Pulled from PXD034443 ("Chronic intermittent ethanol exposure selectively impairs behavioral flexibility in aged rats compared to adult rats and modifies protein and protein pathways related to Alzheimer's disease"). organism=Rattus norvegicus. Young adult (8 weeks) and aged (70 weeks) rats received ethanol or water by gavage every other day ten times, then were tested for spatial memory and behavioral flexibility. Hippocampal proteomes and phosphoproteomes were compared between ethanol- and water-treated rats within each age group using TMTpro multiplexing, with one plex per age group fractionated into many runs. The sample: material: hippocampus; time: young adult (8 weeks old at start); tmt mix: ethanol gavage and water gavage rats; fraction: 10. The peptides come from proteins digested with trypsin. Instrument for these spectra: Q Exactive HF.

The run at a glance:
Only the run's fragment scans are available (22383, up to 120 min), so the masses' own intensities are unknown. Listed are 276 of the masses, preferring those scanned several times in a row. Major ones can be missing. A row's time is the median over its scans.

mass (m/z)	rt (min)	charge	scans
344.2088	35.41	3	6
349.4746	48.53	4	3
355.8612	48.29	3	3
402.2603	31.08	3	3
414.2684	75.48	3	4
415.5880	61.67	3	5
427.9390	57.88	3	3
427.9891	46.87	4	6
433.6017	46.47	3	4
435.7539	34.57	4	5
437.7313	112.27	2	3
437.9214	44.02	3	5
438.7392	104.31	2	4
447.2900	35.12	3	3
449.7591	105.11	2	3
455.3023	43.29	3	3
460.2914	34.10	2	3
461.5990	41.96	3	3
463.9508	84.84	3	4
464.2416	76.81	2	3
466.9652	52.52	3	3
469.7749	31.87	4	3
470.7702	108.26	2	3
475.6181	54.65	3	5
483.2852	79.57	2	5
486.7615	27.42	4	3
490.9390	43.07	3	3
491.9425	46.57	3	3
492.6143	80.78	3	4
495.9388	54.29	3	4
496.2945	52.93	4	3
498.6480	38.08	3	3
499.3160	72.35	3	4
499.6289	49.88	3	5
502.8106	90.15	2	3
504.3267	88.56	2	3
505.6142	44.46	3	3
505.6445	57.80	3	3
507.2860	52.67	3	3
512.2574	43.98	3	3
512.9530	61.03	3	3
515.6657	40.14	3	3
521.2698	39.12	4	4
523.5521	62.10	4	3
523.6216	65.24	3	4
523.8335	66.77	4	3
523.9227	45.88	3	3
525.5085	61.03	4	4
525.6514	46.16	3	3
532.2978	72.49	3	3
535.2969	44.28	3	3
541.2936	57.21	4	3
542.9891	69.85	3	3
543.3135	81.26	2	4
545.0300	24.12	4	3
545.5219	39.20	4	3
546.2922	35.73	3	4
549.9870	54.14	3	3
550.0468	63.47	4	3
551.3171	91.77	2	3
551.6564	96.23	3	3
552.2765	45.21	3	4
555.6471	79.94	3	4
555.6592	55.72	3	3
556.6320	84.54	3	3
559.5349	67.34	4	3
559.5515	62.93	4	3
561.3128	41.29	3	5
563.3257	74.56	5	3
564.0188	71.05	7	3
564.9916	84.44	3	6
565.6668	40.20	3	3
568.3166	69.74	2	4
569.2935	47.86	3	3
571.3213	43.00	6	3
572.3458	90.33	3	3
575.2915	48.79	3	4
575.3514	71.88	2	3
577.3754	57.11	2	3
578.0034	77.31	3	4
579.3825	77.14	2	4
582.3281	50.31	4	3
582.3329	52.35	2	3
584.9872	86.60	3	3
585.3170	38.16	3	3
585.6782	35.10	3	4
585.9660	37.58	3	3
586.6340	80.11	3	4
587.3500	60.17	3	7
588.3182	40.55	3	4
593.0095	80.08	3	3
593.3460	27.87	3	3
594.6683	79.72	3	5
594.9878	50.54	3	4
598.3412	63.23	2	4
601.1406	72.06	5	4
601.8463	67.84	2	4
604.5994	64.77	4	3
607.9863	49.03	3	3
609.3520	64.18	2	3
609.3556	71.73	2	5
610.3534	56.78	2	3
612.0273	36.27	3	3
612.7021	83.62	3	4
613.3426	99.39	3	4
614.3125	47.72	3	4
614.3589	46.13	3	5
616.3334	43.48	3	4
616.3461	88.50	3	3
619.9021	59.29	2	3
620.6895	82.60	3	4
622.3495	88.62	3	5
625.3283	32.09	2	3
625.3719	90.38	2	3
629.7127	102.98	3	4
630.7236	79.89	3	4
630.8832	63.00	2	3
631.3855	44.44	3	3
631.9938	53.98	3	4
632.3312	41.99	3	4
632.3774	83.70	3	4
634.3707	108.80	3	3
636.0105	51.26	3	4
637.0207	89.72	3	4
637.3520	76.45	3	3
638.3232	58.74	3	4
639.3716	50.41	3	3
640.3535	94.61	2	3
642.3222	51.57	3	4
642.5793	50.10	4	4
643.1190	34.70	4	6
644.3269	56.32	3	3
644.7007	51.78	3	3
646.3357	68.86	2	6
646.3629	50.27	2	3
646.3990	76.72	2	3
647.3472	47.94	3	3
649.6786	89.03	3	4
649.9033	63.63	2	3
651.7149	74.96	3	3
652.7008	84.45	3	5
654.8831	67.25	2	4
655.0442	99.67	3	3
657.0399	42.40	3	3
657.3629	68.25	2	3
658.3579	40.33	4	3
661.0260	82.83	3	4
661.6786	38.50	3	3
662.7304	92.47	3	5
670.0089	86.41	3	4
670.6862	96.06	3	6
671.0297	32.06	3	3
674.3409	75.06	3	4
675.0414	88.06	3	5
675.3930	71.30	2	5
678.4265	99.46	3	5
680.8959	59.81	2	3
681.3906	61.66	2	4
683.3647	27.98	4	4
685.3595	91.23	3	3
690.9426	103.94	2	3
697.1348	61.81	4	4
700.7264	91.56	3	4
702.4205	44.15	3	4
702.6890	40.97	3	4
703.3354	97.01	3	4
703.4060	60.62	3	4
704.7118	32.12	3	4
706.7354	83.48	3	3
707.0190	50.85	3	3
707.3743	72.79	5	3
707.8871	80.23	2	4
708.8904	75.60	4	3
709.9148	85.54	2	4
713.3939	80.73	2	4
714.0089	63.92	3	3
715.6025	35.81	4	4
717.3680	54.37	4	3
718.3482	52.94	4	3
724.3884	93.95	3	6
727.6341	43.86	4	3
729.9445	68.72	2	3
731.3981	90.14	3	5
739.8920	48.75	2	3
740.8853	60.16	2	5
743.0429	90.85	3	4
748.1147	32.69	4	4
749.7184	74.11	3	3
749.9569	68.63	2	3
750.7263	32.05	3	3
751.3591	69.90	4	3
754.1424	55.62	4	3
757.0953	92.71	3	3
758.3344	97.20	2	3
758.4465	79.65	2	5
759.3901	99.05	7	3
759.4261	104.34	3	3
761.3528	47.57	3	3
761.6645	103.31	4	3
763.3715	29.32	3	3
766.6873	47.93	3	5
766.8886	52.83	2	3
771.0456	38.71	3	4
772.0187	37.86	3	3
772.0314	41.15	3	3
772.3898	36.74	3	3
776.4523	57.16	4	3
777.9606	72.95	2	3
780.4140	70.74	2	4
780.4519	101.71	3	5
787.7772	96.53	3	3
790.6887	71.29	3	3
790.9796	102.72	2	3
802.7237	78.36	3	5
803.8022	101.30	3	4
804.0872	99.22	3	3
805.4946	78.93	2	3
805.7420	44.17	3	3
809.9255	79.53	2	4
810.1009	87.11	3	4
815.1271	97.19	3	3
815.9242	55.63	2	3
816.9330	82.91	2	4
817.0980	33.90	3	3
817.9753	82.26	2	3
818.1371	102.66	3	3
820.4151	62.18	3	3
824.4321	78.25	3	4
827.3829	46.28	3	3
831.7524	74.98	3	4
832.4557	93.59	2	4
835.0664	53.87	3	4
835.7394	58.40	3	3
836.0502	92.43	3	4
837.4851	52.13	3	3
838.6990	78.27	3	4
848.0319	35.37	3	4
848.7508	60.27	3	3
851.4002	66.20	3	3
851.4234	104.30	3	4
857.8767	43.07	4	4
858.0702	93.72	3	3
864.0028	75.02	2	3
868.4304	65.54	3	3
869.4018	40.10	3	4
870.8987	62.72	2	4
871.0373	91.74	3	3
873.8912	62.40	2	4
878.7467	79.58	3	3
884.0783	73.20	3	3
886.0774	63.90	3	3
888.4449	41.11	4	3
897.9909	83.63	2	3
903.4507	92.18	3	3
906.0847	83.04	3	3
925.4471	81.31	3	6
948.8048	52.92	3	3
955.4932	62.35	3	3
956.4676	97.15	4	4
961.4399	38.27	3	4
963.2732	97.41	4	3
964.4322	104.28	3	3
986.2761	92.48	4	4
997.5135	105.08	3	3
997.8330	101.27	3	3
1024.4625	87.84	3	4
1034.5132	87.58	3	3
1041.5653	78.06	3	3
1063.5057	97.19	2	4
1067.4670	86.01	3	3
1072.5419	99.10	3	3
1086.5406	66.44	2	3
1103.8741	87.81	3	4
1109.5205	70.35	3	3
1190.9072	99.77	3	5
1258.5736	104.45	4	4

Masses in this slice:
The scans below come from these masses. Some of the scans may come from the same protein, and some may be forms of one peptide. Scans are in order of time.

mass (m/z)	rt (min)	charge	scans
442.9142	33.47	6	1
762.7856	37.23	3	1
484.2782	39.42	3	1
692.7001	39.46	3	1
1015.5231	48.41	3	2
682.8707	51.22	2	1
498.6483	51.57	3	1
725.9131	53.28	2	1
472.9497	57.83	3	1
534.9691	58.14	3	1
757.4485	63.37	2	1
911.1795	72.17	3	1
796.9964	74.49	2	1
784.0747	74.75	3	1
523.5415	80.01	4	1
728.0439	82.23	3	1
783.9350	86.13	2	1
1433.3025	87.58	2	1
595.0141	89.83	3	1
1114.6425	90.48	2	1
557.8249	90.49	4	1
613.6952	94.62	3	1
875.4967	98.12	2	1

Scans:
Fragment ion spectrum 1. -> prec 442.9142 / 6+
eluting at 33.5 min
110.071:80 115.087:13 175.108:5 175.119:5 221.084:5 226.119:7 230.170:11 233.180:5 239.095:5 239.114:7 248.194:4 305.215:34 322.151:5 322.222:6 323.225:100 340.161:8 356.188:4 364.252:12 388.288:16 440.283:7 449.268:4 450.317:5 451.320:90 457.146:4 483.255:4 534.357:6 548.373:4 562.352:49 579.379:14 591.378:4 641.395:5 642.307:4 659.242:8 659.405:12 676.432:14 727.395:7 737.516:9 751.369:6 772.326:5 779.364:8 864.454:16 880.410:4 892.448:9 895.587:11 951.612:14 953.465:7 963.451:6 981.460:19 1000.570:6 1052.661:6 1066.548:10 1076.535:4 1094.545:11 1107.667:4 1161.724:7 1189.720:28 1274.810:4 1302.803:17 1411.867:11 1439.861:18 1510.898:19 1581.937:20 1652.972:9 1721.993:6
ID: [TMTpro]-K[TMTpro]VDTHIHAAAC[Carbamidomethyl]M[Oxidation]NQK[TMTpro]
Estimated probability: 99%
Peaks accounted for:
110.071 → immonium H
239.114 → int(TH)
305.215 → intact tag
451.320 → y1
562.352 → y2-NH3
579.379 → y2
737.516 → b1
951.612 → b3
1052.661 → b4
1161.724 → a5
1189.720 → b5
1274.810 → a6
1302.803 → b6
1411.867 → a7
1439.861 → b7
1510.898 → b8
1581.937 → b9
1652.972 → b10

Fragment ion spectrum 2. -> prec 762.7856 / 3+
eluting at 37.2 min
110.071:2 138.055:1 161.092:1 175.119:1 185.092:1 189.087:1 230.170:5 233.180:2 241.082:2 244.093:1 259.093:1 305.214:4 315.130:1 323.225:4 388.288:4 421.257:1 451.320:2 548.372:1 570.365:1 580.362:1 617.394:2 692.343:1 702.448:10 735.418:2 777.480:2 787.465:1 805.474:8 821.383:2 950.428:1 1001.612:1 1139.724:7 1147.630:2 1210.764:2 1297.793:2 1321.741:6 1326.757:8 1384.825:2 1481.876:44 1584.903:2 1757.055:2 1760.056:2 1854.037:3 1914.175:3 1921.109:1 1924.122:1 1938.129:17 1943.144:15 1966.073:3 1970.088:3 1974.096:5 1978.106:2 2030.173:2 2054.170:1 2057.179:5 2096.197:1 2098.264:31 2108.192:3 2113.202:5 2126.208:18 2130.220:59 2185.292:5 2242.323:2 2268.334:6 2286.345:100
ID: TSPSK[TMTpro]PSSAPALRPGPK[TMTpro]
Estimated probability: 99%
Peaks accounted for:
161.092 → a2
189.087 → b2
305.214 → intact tag
451.320 → y1
548.372 → y2
570.365 → y8++
617.394 → int(PSK[TMTpro])
702.448 → y4
777.480 → a5
787.465 → b5-H2O
805.474 → b5
1139.724 → y8
1147.630 → b9
1210.764 → y9
1297.793 → y10
1384.825 → y11
1481.876 → y12
1584.903 → b13
1914.175 → y13
2098.264 → y15
2185.292 → y16
2286.345 → precursor

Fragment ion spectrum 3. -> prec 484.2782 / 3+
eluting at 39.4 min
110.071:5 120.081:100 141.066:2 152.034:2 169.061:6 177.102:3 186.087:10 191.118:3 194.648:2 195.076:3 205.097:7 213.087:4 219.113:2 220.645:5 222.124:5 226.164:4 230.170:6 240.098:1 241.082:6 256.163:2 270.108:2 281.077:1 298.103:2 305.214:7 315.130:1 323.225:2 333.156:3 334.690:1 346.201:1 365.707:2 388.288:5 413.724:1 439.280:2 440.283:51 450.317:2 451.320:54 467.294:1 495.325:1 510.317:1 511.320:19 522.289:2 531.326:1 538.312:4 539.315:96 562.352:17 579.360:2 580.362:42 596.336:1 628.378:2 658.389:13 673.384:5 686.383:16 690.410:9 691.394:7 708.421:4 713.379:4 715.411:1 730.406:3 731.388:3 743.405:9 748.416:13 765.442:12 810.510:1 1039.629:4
ID: [TMTpro]-YAFGQEK[TMTpro]
Estimated probability: 98%
Peaks accounted for:
120.081 → immonium F
177.102 → int(FG-CO)
186.087 → int(GQ)
191.118 → int(AF-CO)
205.097 → int(FG)
219.113 → int(AF)
226.164 → y1++
305.214 → intact tag
315.130 → int(GQE)
333.156 → int(FGQ)
346.201 → y3-NH3++
440.283 → a1
451.320 → y1
511.320 → a2
539.315 → b2
562.352 → y2-H2O
580.362 → y2
658.389 → a3
686.383 → b3
690.410 → y3-H2O
691.394 → y3-NH3
708.421 → y3
715.411 → a4
743.405 → b4
748.416 → y4-NH3
765.442 → y4

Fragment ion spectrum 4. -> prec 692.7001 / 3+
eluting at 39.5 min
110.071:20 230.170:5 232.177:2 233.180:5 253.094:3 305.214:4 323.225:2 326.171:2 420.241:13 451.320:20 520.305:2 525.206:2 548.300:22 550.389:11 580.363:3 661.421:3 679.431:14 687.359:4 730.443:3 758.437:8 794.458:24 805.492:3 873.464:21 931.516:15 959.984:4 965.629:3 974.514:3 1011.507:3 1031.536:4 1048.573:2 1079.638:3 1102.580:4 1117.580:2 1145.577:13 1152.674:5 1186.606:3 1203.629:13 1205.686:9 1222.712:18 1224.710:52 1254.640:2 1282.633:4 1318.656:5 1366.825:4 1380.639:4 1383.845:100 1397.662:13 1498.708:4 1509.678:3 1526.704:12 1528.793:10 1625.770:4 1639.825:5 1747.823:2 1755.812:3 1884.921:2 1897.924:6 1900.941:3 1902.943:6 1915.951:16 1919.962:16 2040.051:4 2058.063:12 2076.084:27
ID: [TMTpro]-DQPIDTGNHDEVK[TMTpro]
Estimated probability: 99%
Peaks accounted for:
110.071 → immonium H
253.094 → int(HD)
305.214 → intact tag
326.171 → int(PID)
420.241 → b1
451.320 → y1
520.305 → a2
548.300 → b2
550.389 → y2
661.421 → y3-H2O
679.431 → y3
730.443 → a4
758.437 → b4
794.458 → y4
873.464 → b5
931.516 → y5
974.514 → b6
1031.536 → b7
1102.580 → y7
1117.580 → a8
1145.577 → b8
1186.606 → y8-NH3
1203.629 → y8
1254.640 → a9
1282.633 → b9
1318.656 → y9
1380.639 → b10-NH3
1397.662 → b10
1498.708 → a11
1509.678 → b11-NH3
1526.704 → b11
1528.793 → y11
1625.770 → b12
1639.825 → y12-NH3
2076.084 → precursor

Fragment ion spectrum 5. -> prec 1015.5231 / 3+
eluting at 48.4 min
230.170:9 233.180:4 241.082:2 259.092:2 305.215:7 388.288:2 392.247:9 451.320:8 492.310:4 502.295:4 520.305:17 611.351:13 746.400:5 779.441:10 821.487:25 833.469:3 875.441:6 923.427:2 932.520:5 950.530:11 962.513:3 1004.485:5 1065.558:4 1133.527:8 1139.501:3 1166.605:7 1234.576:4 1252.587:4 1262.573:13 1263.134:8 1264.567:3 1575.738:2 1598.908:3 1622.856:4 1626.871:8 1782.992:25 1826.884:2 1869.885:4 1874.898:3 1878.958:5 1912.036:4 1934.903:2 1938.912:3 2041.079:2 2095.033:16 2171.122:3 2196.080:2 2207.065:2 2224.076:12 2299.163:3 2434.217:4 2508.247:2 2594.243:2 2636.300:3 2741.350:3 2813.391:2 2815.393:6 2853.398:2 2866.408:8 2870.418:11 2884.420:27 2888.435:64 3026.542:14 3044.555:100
ID: [TMTpro]-SQPEEEEEPSK[TMTpro]TDEPIC[Carbamidomethyl]K[TMTpro]
Estimated probability: 99%
Peaks accounted for:
241.082 → int(EE-H2O)
259.092 → int(EE)
305.215 → intact tag
392.247 → b1
451.320 → y1
492.310 → a2
502.295 → b2-H2O
520.305 → b2
611.351 → y2
746.400 → b4
821.487 → y4
833.469 → int(PSK[TMTpro]TD)
875.441 → b5
932.520 → y5-H2O
950.530 → y5
962.513 → int(PSK[TMTpro]TDE)
1004.485 → b6
1065.558 → y6
1133.527 → b7
1166.605 → y7
1234.576 → a8
1262.573 → b8
1263.134 → y16++
1598.908 → y8
1782.992 → y10
1878.958 → b11
1912.036 → y11
2041.079 → y12
2095.033 → b13
2196.080 → a14
2207.065 → b14-NH3
2224.076 → b14
2299.163 → y14
2434.217 → b16
2508.247 → y16-NH3
2594.243 → b17
2636.300 → y17-NH3
3044.555 → precursor

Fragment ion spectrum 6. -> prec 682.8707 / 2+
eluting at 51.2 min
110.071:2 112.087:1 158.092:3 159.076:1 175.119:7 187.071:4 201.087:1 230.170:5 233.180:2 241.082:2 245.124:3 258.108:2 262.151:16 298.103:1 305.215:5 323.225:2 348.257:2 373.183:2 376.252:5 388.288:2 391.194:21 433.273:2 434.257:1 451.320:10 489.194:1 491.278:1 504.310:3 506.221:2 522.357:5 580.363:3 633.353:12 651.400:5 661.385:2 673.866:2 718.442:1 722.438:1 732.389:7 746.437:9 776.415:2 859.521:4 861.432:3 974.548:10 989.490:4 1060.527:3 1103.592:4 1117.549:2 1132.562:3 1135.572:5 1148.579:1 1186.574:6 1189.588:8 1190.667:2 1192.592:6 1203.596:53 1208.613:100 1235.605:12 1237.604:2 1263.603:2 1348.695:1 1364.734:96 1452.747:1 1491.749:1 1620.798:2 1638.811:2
ID: [TMTpro]-AQEILDESR
Estimated probability: 99%
Peaks accounted for:
112.087 → immonium R-NH3
158.092 → y1-NH3
175.119 → y1
245.124 → y2-NH3
262.151 → y2
305.215 → intact tag
348.257 → a1
373.183 → y3-H2O
376.252 → b1
391.194 → y3
489.194 → y4-NH3
504.310 → b2
506.221 → y4
633.353 → b3
673.866 → precursor-H2O++
718.442 → a4
732.389 → y6
746.437 → b4
859.521 → b5
861.432 → y7
974.548 → b6
989.490 → y8
1103.592 → b7
1364.734 → precursor

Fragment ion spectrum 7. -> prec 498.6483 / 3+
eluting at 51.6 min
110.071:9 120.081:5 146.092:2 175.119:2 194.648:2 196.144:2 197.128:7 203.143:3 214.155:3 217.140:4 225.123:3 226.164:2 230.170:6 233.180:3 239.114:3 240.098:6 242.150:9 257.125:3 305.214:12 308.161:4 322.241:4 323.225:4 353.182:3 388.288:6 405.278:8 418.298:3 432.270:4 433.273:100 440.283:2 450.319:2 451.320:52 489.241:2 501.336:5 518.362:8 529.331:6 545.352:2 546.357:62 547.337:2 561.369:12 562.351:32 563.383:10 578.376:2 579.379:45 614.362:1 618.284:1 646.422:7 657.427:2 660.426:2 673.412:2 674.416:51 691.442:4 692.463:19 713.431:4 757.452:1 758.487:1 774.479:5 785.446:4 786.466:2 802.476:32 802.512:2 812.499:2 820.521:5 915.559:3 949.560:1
ID: [TMTpro]-QLQQLQK[TMTpro]
Estimated probability: 99%
Peaks accounted for:
214.155 → int(LQ-CO)
226.164 → y1++
242.150 → int(LQ)
257.125 → int(QQ)
305.214 → intact tag
405.278 → a1
433.273 → b1
451.320 → y1
518.362 → a2
529.331 → b2-NH3
546.357 → b2
561.369 → y2-H2O
562.351 → y2-NH3
579.379 → y2
646.422 → a3
674.416 → b3
692.463 → y3
774.479 → a4
785.446 → b4-NH3
802.476 → b4
802.512 → y4-H2O
820.521 → y4
915.559 → b5

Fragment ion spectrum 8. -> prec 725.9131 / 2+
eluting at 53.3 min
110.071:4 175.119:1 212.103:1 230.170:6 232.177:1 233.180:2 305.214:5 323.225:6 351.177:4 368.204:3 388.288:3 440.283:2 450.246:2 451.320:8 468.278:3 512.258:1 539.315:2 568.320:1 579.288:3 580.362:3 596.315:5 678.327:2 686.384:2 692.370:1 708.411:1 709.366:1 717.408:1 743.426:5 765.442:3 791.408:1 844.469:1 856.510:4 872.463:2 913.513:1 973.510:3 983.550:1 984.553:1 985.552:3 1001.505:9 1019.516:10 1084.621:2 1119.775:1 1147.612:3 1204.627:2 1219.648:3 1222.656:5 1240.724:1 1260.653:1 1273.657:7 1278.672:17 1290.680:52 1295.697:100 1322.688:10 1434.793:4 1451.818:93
Same neutral mass as scan 3, at another charge, but 14 min later. Recurring here: that scan's b2, b3, y1, y2 and y4.
ID: [TMTpro]-YAFGQEK[TMTpro]
Estimated probability: 90%
Peaks accounted for:
305.214 → intact tag
440.283 → a1
451.320 → y1
468.278 → b1
539.315 → b2
580.362 → y2
686.384 → b3
765.442 → y4
983.550 → y6

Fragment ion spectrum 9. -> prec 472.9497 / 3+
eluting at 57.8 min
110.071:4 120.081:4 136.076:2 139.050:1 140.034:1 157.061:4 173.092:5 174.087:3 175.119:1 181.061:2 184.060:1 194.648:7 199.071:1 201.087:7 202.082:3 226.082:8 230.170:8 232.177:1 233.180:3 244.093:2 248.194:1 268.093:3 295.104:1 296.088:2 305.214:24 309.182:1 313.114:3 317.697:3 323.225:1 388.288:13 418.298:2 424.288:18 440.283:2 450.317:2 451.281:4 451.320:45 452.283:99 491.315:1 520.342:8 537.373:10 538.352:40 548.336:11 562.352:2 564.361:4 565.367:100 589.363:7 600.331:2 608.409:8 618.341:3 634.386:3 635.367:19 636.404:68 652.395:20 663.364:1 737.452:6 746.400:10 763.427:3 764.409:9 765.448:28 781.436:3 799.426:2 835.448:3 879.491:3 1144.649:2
ID: [TMTpro]-FLAENSK[TMTpro]
Estimated probability: 99%
Peaks accounted for:
120.081 → immonium F
173.092 → int(AE-CO)
174.087 → int(NS-CO)
201.087 → int(AE)
202.082 → int(NS)
226.082 → int(EN-H2O)
244.093 → int(EN)
305.214 → intact tag
317.697 → y3-H2O++
424.288 → a1
451.320 → y1
452.283 → b1
520.342 → y2-H2O
537.373 → a2
538.352 → y2
565.367 → b2
608.409 → a3
634.386 → y3-H2O
635.367 → y3-NH3
636.404 → b3
652.395 → y3
737.452 → a4
763.427 → y4-H2O
764.409 → y4-NH3
765.448 → b4
781.436 → y4
835.448 → y5-NH3
879.491 → b5

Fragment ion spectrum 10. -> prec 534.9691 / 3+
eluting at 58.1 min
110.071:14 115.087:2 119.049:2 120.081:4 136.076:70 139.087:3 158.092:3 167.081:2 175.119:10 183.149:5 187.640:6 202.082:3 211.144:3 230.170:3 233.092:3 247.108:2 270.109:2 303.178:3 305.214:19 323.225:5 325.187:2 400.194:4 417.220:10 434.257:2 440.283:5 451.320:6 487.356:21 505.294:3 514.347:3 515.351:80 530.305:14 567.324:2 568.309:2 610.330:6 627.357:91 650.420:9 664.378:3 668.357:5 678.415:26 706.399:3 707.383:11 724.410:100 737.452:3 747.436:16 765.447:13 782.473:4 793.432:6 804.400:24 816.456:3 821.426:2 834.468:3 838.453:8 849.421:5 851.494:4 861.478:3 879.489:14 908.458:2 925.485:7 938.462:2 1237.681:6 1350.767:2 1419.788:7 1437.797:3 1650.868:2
ID: [TMTpro]-PLYSNPPLNGAR
Estimated probability: 99%
Peaks accounted for:
136.076 → immonium Y
158.092 → y1-NH3
175.119 → y1
183.149 → int(PL-CO)
202.082 → int(SN)
211.144 → int(PL)
303.178 → y3
305.214 → intact tag
325.187 → int(PLN)
400.194 → y4-NH3
417.220 → y4
487.356 → a2
515.351 → b2
530.305 → y5
610.330 → y6-NH3
627.357 → y6
650.420 → a3
678.415 → b3
707.383 → y7-NH3
724.410 → y7
737.452 → a4
747.436 → b4-H2O
765.447 → b4
821.426 → y8-NH3
838.453 → y8
851.494 → a5
861.478 → b5-H2O
879.489 → b5
908.458 → y9-NH3
925.485 → y9

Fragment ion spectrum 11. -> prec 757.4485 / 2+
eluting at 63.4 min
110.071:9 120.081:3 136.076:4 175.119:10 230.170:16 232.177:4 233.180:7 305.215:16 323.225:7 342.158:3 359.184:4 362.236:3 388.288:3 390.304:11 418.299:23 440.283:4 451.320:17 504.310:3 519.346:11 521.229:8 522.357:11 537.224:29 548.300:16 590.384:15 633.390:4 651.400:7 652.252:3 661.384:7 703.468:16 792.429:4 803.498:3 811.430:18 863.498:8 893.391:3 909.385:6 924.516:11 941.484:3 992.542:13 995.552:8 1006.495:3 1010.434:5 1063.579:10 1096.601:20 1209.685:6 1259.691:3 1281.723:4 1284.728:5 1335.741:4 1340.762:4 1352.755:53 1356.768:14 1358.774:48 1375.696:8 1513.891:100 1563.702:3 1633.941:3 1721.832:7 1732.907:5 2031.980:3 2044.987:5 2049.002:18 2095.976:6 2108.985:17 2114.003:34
ID: [TMTpro]-ITALC[Carbamidomethyl]EAK[TMTpro]
Estimated probability: 99%
Peaks accounted for:
305.215 → intact tag
390.304 → a1
418.299 → b1
451.320 → y1
519.346 → b2
522.357 → y2
590.384 → b3
633.390 → y3-H2O
651.400 → y3
703.468 → b4
811.430 → y4
863.498 → b5
924.516 → y5
992.542 → b6
995.552 → y6
1063.579 → b7
1096.601 → y7
1513.891 → precursor

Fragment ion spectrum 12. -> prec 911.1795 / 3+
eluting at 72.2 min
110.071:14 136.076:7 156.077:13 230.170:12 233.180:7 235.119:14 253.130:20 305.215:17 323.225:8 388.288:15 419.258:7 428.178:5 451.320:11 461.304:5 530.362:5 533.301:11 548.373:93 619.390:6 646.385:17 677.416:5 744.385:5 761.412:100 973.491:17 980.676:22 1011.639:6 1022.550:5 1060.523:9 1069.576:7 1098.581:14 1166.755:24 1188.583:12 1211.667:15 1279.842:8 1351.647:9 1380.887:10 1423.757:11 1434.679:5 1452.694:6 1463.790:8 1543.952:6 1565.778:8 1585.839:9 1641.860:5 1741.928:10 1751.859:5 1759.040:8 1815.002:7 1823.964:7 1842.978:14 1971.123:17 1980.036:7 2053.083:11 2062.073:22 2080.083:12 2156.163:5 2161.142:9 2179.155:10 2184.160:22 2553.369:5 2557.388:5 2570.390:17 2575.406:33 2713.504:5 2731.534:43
ID: [TMTpro]-NNLDPDSQYTLWK[TMTpro]PK[TMTpro]
Estimated probability: 99%
Peaks accounted for:
136.076 → immonium Y
305.215 → intact tag
419.258 → b1
428.178 → int(PDSQ)
451.320 → y1
530.362 → y2-H2O
533.301 → b2
548.373 → y2
619.390 → int(WK[TMTpro])
646.385 → b3
744.385 → b4-NH3
761.412 → b4
973.491 → b6
980.676 → y3
1060.523 → b7
1166.755 → y4
1188.583 → b8
1279.842 → y5
1351.647 → b9
1380.887 → y6
1434.679 → b10-H2O
1452.694 → b10
1543.952 → y7
1565.778 → b11
1751.859 → b12
1759.040 → y9
1971.123 → y11
2156.163 → a13
2184.160 → b13
2731.534 → precursor

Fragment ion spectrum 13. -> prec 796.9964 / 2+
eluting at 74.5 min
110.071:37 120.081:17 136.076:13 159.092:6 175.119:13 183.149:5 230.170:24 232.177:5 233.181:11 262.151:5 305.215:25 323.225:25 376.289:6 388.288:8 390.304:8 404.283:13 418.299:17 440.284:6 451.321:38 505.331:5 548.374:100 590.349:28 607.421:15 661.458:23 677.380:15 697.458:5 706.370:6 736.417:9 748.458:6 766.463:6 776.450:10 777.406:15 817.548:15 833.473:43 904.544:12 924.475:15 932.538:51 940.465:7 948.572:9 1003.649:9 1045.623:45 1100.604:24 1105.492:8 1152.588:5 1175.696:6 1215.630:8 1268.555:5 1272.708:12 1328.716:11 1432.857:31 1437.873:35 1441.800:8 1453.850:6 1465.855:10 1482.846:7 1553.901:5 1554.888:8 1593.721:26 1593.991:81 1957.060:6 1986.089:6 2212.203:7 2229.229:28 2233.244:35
ID: [TMTpro]-LGDSVGVLPK[TMTpro]
Estimated probability: 99%
Peaks accounted for:
305.215 → intact tag
390.304 → a1
418.299 → b1
451.321 → y1
548.374 → y2
590.349 → b3
661.458 → y3
677.380 → b4
748.458 → a5
776.450 → b5
817.548 → y5
833.473 → b6
904.544 → a7
932.538 → b7
1003.649 → y7
1045.623 → b8
1175.696 → y9

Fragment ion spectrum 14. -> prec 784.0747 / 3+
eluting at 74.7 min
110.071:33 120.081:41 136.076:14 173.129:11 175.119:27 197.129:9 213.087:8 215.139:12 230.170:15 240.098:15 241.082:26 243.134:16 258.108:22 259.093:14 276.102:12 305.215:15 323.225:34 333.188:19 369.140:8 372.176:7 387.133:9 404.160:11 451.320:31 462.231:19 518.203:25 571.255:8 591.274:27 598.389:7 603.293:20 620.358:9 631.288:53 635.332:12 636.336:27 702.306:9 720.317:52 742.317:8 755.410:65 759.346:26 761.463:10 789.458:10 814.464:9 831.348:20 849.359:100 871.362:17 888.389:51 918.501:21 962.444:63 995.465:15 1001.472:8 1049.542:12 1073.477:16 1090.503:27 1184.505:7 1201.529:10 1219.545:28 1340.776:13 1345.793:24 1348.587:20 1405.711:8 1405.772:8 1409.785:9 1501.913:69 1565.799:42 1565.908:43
ID: [TMTpro]-FSLHEMLNEMSEFK[TMTpro]
Estimated probability: 90%
Peaks accounted for:
110.071 → immonium H
120.081 → immonium F
305.215 → intact tag
451.320 → y1
598.389 → y2
761.463 → a4
789.458 → b4
814.464 → y4
918.501 → b5
1049.542 → b6
1405.711 → b9

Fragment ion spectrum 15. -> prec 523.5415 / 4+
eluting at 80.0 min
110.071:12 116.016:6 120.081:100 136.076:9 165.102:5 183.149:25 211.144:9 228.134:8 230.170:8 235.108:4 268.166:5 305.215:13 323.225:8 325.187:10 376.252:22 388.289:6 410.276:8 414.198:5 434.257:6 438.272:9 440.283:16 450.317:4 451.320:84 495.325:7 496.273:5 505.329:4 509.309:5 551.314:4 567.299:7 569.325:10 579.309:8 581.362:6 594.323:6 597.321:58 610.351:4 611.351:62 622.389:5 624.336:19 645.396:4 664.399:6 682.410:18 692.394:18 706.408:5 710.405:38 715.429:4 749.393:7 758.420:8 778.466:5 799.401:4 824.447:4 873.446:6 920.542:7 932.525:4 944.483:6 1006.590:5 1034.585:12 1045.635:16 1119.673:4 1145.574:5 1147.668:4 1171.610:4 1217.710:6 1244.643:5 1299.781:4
ID: [TMTpro]-EYLPIGGLADFC[Carbamidomethyl]K[TMTpro]
Estimated probability: 99%
Peaks accounted for:
120.081 → immonium F
136.076 → immonium Y
183.149 → int(LP-CO)
211.144 → int(LP)
228.134 → int(IGG)
268.166 → int(PIG)
305.215 → intact tag
325.187 → int(PIGG)
434.257 → b1
438.272 → int(PIGGL)
451.320 → y1
509.309 → int(PIGGLA)
569.325 → a2
579.309 → b2-H2O
594.323 → y2-NH3
597.321 → b2
611.351 → y2
682.410 → a3
692.394 → b3-H2O
710.405 → b3
758.420 → y3
873.446 → y4
920.542 → b5
944.483 → y5
1006.590 → a7
1034.585 → b7
1119.673 → a8
1147.668 → b8
1171.610 → y8

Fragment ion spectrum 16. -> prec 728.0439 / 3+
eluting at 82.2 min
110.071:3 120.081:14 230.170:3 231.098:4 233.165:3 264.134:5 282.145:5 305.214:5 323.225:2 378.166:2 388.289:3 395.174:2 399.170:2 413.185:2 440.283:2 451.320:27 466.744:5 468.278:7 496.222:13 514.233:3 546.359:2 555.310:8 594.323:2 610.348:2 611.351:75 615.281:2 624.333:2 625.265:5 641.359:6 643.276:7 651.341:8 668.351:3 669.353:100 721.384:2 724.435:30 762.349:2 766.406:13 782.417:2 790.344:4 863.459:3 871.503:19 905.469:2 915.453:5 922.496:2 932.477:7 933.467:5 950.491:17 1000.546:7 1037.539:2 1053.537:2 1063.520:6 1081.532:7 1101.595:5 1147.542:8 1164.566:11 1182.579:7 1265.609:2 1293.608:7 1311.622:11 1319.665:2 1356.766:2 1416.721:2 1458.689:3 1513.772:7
ID: [TMTpro]-YSNPPSMTEFLC[Carbamidomethyl]K[TMTpro]
Estimated probability: 99%
Peaks accounted for:
120.081 → immonium F
231.098 → int(TE)
264.134 → int(PPS-H2O)
282.145 → int(PPS)
305.214 → intact tag
378.166 → int(TEF)
413.185 → int(PPSM)
440.283 → a1
451.320 → y1
468.278 → b1
514.233 → int(PPSMT)
555.310 → b2
594.323 → y2-NH3
611.351 → y2
641.359 → a3
643.276 → int(PPSMTE)
651.341 → b3-H2O
669.353 → b3
724.435 → y3
766.406 → b4
863.459 → b5
871.503 → y4
922.496 → a6
932.477 → b6-H2O
933.467 → b6-NH3
950.491 → b6
1000.546 → y5
1053.537 → a7
1063.520 → b7-H2O
1081.532 → b7
1101.595 → y6
1164.566 → b8-H2O
1182.579 → b8
1293.608 → b9-H2O
1311.622 → b9
1319.665 → y8
1416.721 → y9
1458.689 → b10
1513.772 → y10

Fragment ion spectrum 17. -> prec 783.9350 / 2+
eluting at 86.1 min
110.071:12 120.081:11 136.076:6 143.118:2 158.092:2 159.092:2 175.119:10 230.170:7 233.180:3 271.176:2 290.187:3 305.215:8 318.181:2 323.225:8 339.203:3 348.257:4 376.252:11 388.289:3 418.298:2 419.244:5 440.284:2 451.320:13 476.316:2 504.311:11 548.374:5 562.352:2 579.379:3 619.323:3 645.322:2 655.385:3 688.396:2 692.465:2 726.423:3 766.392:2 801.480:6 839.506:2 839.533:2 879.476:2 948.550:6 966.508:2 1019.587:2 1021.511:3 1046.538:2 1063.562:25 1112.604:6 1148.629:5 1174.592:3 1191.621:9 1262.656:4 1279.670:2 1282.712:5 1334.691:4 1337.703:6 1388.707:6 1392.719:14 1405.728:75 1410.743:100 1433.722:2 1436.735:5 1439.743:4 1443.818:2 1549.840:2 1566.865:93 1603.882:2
ID: [TMTpro]-AQPSLFAEMLR
Estimated probability: 99%
Peaks accounted for:
120.081 → immonium F
158.092 → y1-NH3
175.119 → y1
271.176 → y2-NH3
305.215 → intact tag
348.257 → a1
376.252 → b1
419.244 → y3
476.316 → a2
504.311 → b2
619.323 → y5
645.322 → int(PSLFAE)
688.396 → b4
766.392 → y6
801.480 → b5
879.476 → y7
948.550 → b6
966.508 → y8
1019.587 → b7
1046.538 → y9-NH3
1063.562 → y9
1148.629 → b8
1174.592 → y10-NH3
1191.621 → y10
1279.670 → b9
1566.865 → precursor

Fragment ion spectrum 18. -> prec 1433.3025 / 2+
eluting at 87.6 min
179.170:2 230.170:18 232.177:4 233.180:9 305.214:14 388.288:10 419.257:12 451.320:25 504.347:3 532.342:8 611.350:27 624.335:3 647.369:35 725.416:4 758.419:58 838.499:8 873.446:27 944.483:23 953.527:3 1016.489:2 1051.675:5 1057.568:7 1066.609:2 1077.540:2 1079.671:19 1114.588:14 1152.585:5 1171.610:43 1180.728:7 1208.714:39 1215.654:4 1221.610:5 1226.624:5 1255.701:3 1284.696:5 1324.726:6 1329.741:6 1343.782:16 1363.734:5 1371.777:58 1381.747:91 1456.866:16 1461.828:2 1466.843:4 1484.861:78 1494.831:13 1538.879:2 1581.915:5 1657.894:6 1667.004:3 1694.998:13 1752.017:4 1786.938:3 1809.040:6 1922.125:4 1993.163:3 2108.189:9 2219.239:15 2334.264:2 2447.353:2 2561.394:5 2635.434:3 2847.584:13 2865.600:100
Compared with scan 15, this peptide measures about 774.45 Da heavier. The peaks in common include that scan's y1, y2, y3, y4, y5 and y8. Moved by the same mass: that scan's b1 to 1208.714 (b5 here), b2 to 1371.777 (b6 here), b3 to 1484.861 (b7 here), b5 to 1694.998 (b9 here), b7 to 1809.040 (b11 here).
ID: [TMTpro]-NLDK[TMTpro]EYLPIGGLADFC[Carbamidomethyl]K[TMTpro]
Estimated probability: 99%
Peaks accounted for:
305.214 → intact tag
419.257 → b1
451.320 → y1
504.347 → a2
532.342 → b2
611.350 → y2
647.369 → b3
725.416 → int(K[TMTpro]EY)
758.419 → y3
838.499 → int(K[TMTpro]EYL)
873.446 → y4
944.483 → y5
1051.675 → a4
1057.568 → y6
1079.671 → b4
1114.588 → y7
1171.610 → y8
1208.714 → b5
1284.696 → y9
1343.782 → a6
1363.734 → y10-H2O
1371.777 → b6
1381.747 → y10
1456.866 → a7
1466.843 → b7-H2O
1484.861 → b7
1494.831 → y11
1581.915 → b8
1657.894 → y12
1667.004 → a9
1694.998 → b9
1752.017 → b10
1786.938 → y13
1809.040 → b11
1922.125 → b12
1993.163 → b13
2108.189 → b14
2219.239 → y14
2334.264 → y15
2447.353 → y16
2865.600 → precursor

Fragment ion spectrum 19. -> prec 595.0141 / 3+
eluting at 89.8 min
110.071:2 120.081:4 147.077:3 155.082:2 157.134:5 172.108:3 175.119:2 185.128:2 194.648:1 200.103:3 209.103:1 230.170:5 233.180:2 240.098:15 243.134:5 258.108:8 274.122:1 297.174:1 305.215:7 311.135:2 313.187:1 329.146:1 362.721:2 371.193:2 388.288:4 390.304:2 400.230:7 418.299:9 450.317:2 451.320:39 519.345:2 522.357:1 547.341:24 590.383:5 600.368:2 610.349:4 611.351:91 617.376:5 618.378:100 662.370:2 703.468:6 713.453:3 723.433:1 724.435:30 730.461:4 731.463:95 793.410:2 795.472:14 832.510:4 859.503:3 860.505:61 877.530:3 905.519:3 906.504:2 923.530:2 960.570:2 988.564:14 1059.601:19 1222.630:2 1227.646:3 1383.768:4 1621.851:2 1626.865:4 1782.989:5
ID: [TMTpro]-LEALEQALC[Carbamidomethyl]K[TMTpro]
Estimated probability: 99%
Peaks accounted for:
157.134 → int(AL-CO)
172.108 → int(QA-CO)
185.128 → int(AL)
200.103 → int(QA)
240.098 → int(EQ-H2O)
243.134 → int(LE)
258.108 → int(EQ)
274.122 → int(LC[Carbamidomethyl])
305.215 → intact tag
311.135 → int(EQA-H2O)
313.187 → int(QAL)
329.146 → int(EQA)
362.721 → y3++
371.193 → int(LEQ)
390.304 → a1
418.299 → b1
451.320 → y1
519.345 → a2
547.341 → b2
590.383 → a3
600.368 → b3-H2O
611.351 → y2
618.378 → b3
703.468 → a4
713.453 → b4-H2O
724.435 → y3
731.463 → b4
795.472 → y4
832.510 → a5
860.505 → b5
906.504 → y5-NH3
923.530 → y5
960.570 → a6
988.564 → b6
1059.601 → b7

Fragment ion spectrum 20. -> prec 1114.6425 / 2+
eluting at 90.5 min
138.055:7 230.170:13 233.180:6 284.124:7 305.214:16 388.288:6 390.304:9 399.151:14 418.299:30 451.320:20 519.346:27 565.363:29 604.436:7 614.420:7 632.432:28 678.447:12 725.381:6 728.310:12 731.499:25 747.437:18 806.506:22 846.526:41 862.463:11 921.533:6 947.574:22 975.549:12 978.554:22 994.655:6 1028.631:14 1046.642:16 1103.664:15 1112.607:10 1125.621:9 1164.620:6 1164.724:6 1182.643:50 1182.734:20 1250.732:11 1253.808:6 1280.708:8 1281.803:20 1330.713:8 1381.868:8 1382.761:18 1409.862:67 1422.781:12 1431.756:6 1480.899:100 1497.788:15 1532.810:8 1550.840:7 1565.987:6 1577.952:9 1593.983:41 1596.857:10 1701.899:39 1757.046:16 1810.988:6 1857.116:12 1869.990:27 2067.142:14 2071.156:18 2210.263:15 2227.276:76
ID: [TMTpro]-LTIVDTVGFGDQINK[TMTpro]
Estimated probability: 99%
Peaks accounted for:
305.214 → intact tag
390.304 → a1
418.299 → b1
451.320 → y1
519.346 → b2
565.363 → y2
604.436 → a3
614.420 → b3-H2O
632.432 → b3
678.447 → y3
731.499 → b4
806.506 → y4
846.526 → b5
921.533 → y5
947.574 → b6
978.554 → y6
1028.631 → b7-H2O
1046.642 → b7
1103.664 → b8
1125.621 → y7
1182.643 → y8
1250.732 → b9
1382.761 → y10
1422.781 → b11
1497.788 → y11
1550.840 → b12
1596.857 → y12
1810.988 → y14

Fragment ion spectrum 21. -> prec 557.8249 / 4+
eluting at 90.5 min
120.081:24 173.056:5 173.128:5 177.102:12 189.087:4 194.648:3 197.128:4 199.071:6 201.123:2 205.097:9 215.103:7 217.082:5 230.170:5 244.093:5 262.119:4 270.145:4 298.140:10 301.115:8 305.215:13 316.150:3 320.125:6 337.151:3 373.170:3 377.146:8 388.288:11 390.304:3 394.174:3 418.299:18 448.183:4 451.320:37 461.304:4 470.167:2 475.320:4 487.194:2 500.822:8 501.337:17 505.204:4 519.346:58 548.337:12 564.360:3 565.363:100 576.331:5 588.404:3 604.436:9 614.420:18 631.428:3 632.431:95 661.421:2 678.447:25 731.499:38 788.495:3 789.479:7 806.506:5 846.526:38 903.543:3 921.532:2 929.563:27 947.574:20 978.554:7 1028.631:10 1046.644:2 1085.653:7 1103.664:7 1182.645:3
Same neutral mass as scan 20, at another charge and at about the same time. Recurring here: that scan's b8, y1, y2, y3, y4, y5, y6 and y8.
ID: [TMTpro]-LTIVDTVGFGDQINK[TMTpro]
Estimated probability: 99%
Peaks accounted for:
120.081 → immonium F
173.056 → int(GD)
173.128 → int(TV-CO)
177.102 → int(GF-CO)
189.087 → int(DT-CO)
199.071 → int(DT-H2O)
201.123 → int(TV)
205.097 → int(GF)
215.103 → int(VD)
217.082 → int(DT)
244.093 → int(DQ)
262.119 → int(GFG)
298.140 → int(VDT-H2O)
301.115 → int(GDQ)
305.215 → intact tag
316.150 → int(VDT)
320.125 → int(FGD)
373.170 → int(DTVG)
377.146 → int(GFGD)
390.304 → a1
418.299 → b1
448.183 → int(FGDQ)
451.320 → y1
501.337 → b2-H2O
519.346 → b2
548.337 → y2-NH3
565.363 → y2
604.436 → a3
614.420 → b3-H2O
632.431 → b3
661.421 → y3-NH3
678.447 → y3
731.499 → b4
788.495 → y4-H2O
789.479 → y4-NH3
806.506 → y4
846.526 → b5
921.532 → y5
929.563 → b6-H2O
947.574 → b6
978.554 → y6
1028.631 → b7-H2O
1046.644 → b7
1085.653 → b8-H2O
1103.664 → b8
1182.645 → y8

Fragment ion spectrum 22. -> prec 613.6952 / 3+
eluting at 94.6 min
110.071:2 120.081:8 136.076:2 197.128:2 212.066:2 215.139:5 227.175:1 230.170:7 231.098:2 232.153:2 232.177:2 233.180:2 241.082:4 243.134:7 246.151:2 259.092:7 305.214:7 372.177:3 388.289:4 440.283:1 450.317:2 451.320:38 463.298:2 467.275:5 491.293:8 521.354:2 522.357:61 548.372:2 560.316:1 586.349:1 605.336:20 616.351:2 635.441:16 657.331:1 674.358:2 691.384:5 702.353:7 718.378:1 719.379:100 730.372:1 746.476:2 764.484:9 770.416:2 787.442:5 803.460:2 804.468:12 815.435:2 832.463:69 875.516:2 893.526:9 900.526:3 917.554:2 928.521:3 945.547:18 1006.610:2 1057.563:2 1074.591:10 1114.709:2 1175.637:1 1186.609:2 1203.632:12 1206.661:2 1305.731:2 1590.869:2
ID: [TMTpro]-WNNLLEEIAK[TMTpro] picked at isotope +1
Estimated probability: 99%
Peaks accounted for:
215.139 → int(LE-CO)
227.175 → int(LL)
231.098 → int(EE-CO)
241.082 → int(EE-H2O)
243.134 → int(LE)
259.092 → int(EE)
305.214 → intact tag
372.177 → int(LEE)
451.320 → y1
463.298 → a1
491.293 → b1
522.357 → y2
605.336 → b2
635.441 → y3
691.384 → a3
702.353 → b3-NH3
719.379 → b3
746.476 → y4-H2O
764.484 → y4
804.468 → a4
815.435 → b4-NH3
832.463 → b4
875.516 → y5-H2O
893.526 → y5
917.554 → a5
928.521 → b5-NH3
945.547 → b5
1006.610 → y6
1057.563 → b6-NH3
1074.591 → b6
1175.637 → a7
1186.609 → b7-NH3
1203.632 → b7

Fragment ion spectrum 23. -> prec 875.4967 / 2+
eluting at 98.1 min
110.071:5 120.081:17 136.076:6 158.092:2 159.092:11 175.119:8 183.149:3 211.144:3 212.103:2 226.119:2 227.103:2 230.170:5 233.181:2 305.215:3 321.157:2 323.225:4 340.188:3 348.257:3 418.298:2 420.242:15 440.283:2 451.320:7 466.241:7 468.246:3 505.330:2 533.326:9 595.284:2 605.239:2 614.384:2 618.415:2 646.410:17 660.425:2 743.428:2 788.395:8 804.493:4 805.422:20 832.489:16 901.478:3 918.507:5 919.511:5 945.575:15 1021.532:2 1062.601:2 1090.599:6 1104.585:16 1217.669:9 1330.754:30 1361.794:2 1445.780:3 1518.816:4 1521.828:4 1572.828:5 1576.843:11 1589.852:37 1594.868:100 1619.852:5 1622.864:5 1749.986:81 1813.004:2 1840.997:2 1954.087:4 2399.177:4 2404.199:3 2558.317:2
ID: [TMTpro]-DLLWLPIEQYR
Estimated probability: 99%
Peaks accounted for:
136.076 → immonium Y
158.092 → y1-NH3
159.092 → immonium W
175.119 → y1
305.215 → intact tag
321.157 → y2-NH3
340.188 → int(PIE)
420.242 → b1
466.241 → y3
468.246 → int(PIEQ)
505.330 → a2
533.326 → b2
595.284 → y4
618.415 → a3
646.410 → b3
788.395 → y6-NH3
804.493 → a4
805.422 → y6
832.489 → b4
901.478 → y7-NH3
918.507 → y7
919.511 → y7 isotope
945.575 → b5
1104.585 → y8
1217.669 → y9
1330.754 → y10
1749.986 → precursor

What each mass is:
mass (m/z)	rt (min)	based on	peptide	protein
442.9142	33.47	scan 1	[TMTpro]-K[TMTpro]VDTHIHAAAC[Carbamidomethyl]M[Oxidation]NQK[TMTpro]	Ampd3 (or a close relative)
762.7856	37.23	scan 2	TSPSK[TMTpro]PSSAPALRPGPK[TMTpro]	Map4
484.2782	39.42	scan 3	[TMTpro]-YAFGQEK[TMTpro]	Ndufa2
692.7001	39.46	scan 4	[TMTpro]-DQPIDTGNHDEVK[TMTpro]	Syne1
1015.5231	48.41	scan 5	[TMTpro]-SQPEEEEEPSK[TMTpro]TDEPIC[Carbamidomethyl]K[TMTpro]	Pnpla8
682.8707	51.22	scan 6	[TMTpro]-AQEILDESR	Syne1
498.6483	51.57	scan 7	[TMTpro]-QLQQLQK[TMTpro]	Atg2a
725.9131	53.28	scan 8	[TMTpro]-YAFGQEK[TMTpro]	Ndufa2
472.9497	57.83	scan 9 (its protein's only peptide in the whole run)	[TMTpro]-FLAENSK[TMTpro]	Vps35l (rests on one peptide)
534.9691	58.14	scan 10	[TMTpro]-PLYSNPPLNGAR	Got2
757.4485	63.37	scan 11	[TMTpro]-ITALC[Carbamidomethyl]EAK[TMTpro]	Atg2a
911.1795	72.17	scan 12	[TMTpro]-NNLDPDSQYTLWK[TMTpro]PK[TMTpro]	Dhrs7
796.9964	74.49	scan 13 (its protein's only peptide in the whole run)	[TMTpro]-LGDSVGVLPK[TMTpro]	Ssh2 (rests on one peptide)
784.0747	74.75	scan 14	[TMTpro]-FSLHEMLNEMSEFK[TMTpro]	Ampd3
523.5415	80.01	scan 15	[TMTpro]-EYLPIGGLADFC[Carbamidomethyl]K[TMTpro]	Got2
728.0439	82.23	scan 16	[TMTpro]-YSNPPSMTEFLC[Carbamidomethyl]K[TMTpro]	Agpat5
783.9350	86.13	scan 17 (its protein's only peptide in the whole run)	[TMTpro]-AQPSLFAEMLR	Phka2 (rests on one peptide)
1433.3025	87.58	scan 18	[TMTpro]-NLDK[TMTpro]EYLPIGGLADFC[Carbamidomethyl]K[TMTpro]	Got2
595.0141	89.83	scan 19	[TMTpro]-LEALEQALC[Carbamidomethyl]K[TMTpro]	Syne1
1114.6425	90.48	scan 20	[TMTpro]-LTIVDTVGFGDQINK[TMTpro]	Septin11
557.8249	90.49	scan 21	[TMTpro]-LTIVDTVGFGDQINK[TMTpro]	Septin11
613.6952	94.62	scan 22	[TMTpro]-WNNLLEEIAK[TMTpro] picked at isotope +1	Syne1
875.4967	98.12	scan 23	[TMTpro]-DLLWLPIEQYR	Atg2a

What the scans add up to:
- Scans 1 and 14: 2 peptides of AMP deaminase 3 (Ampd3, O09178). These scans cover residues 283-296 and 311-325 of its 765 residues. 1 of the peptides could also come from a close relative.
- Scans 4, 6, 19 and 22: 4 peptides of Spectrin repeat containing nuclear envelope protein 1 (Syne1, A0ABK0LEP2). These scans cover residues 1142-1154, 3650-3658, 7223-7232 and 7336-7345 of its 8820 residues.
- Scans 7, 11 and 23: 3 peptides of Autophagy related 2A (Atg2a, A0A8I6A310). These scans cover residues 293-299, 947-954 and 1769-1779 of its 1944 residues.
- Scans 10, 15 and 18: 3 peptides of Aspartate aminotransferase, mitochondrial (Got2, P00507). These scans cover residues 91-107 and 314-325 of its 430 residues.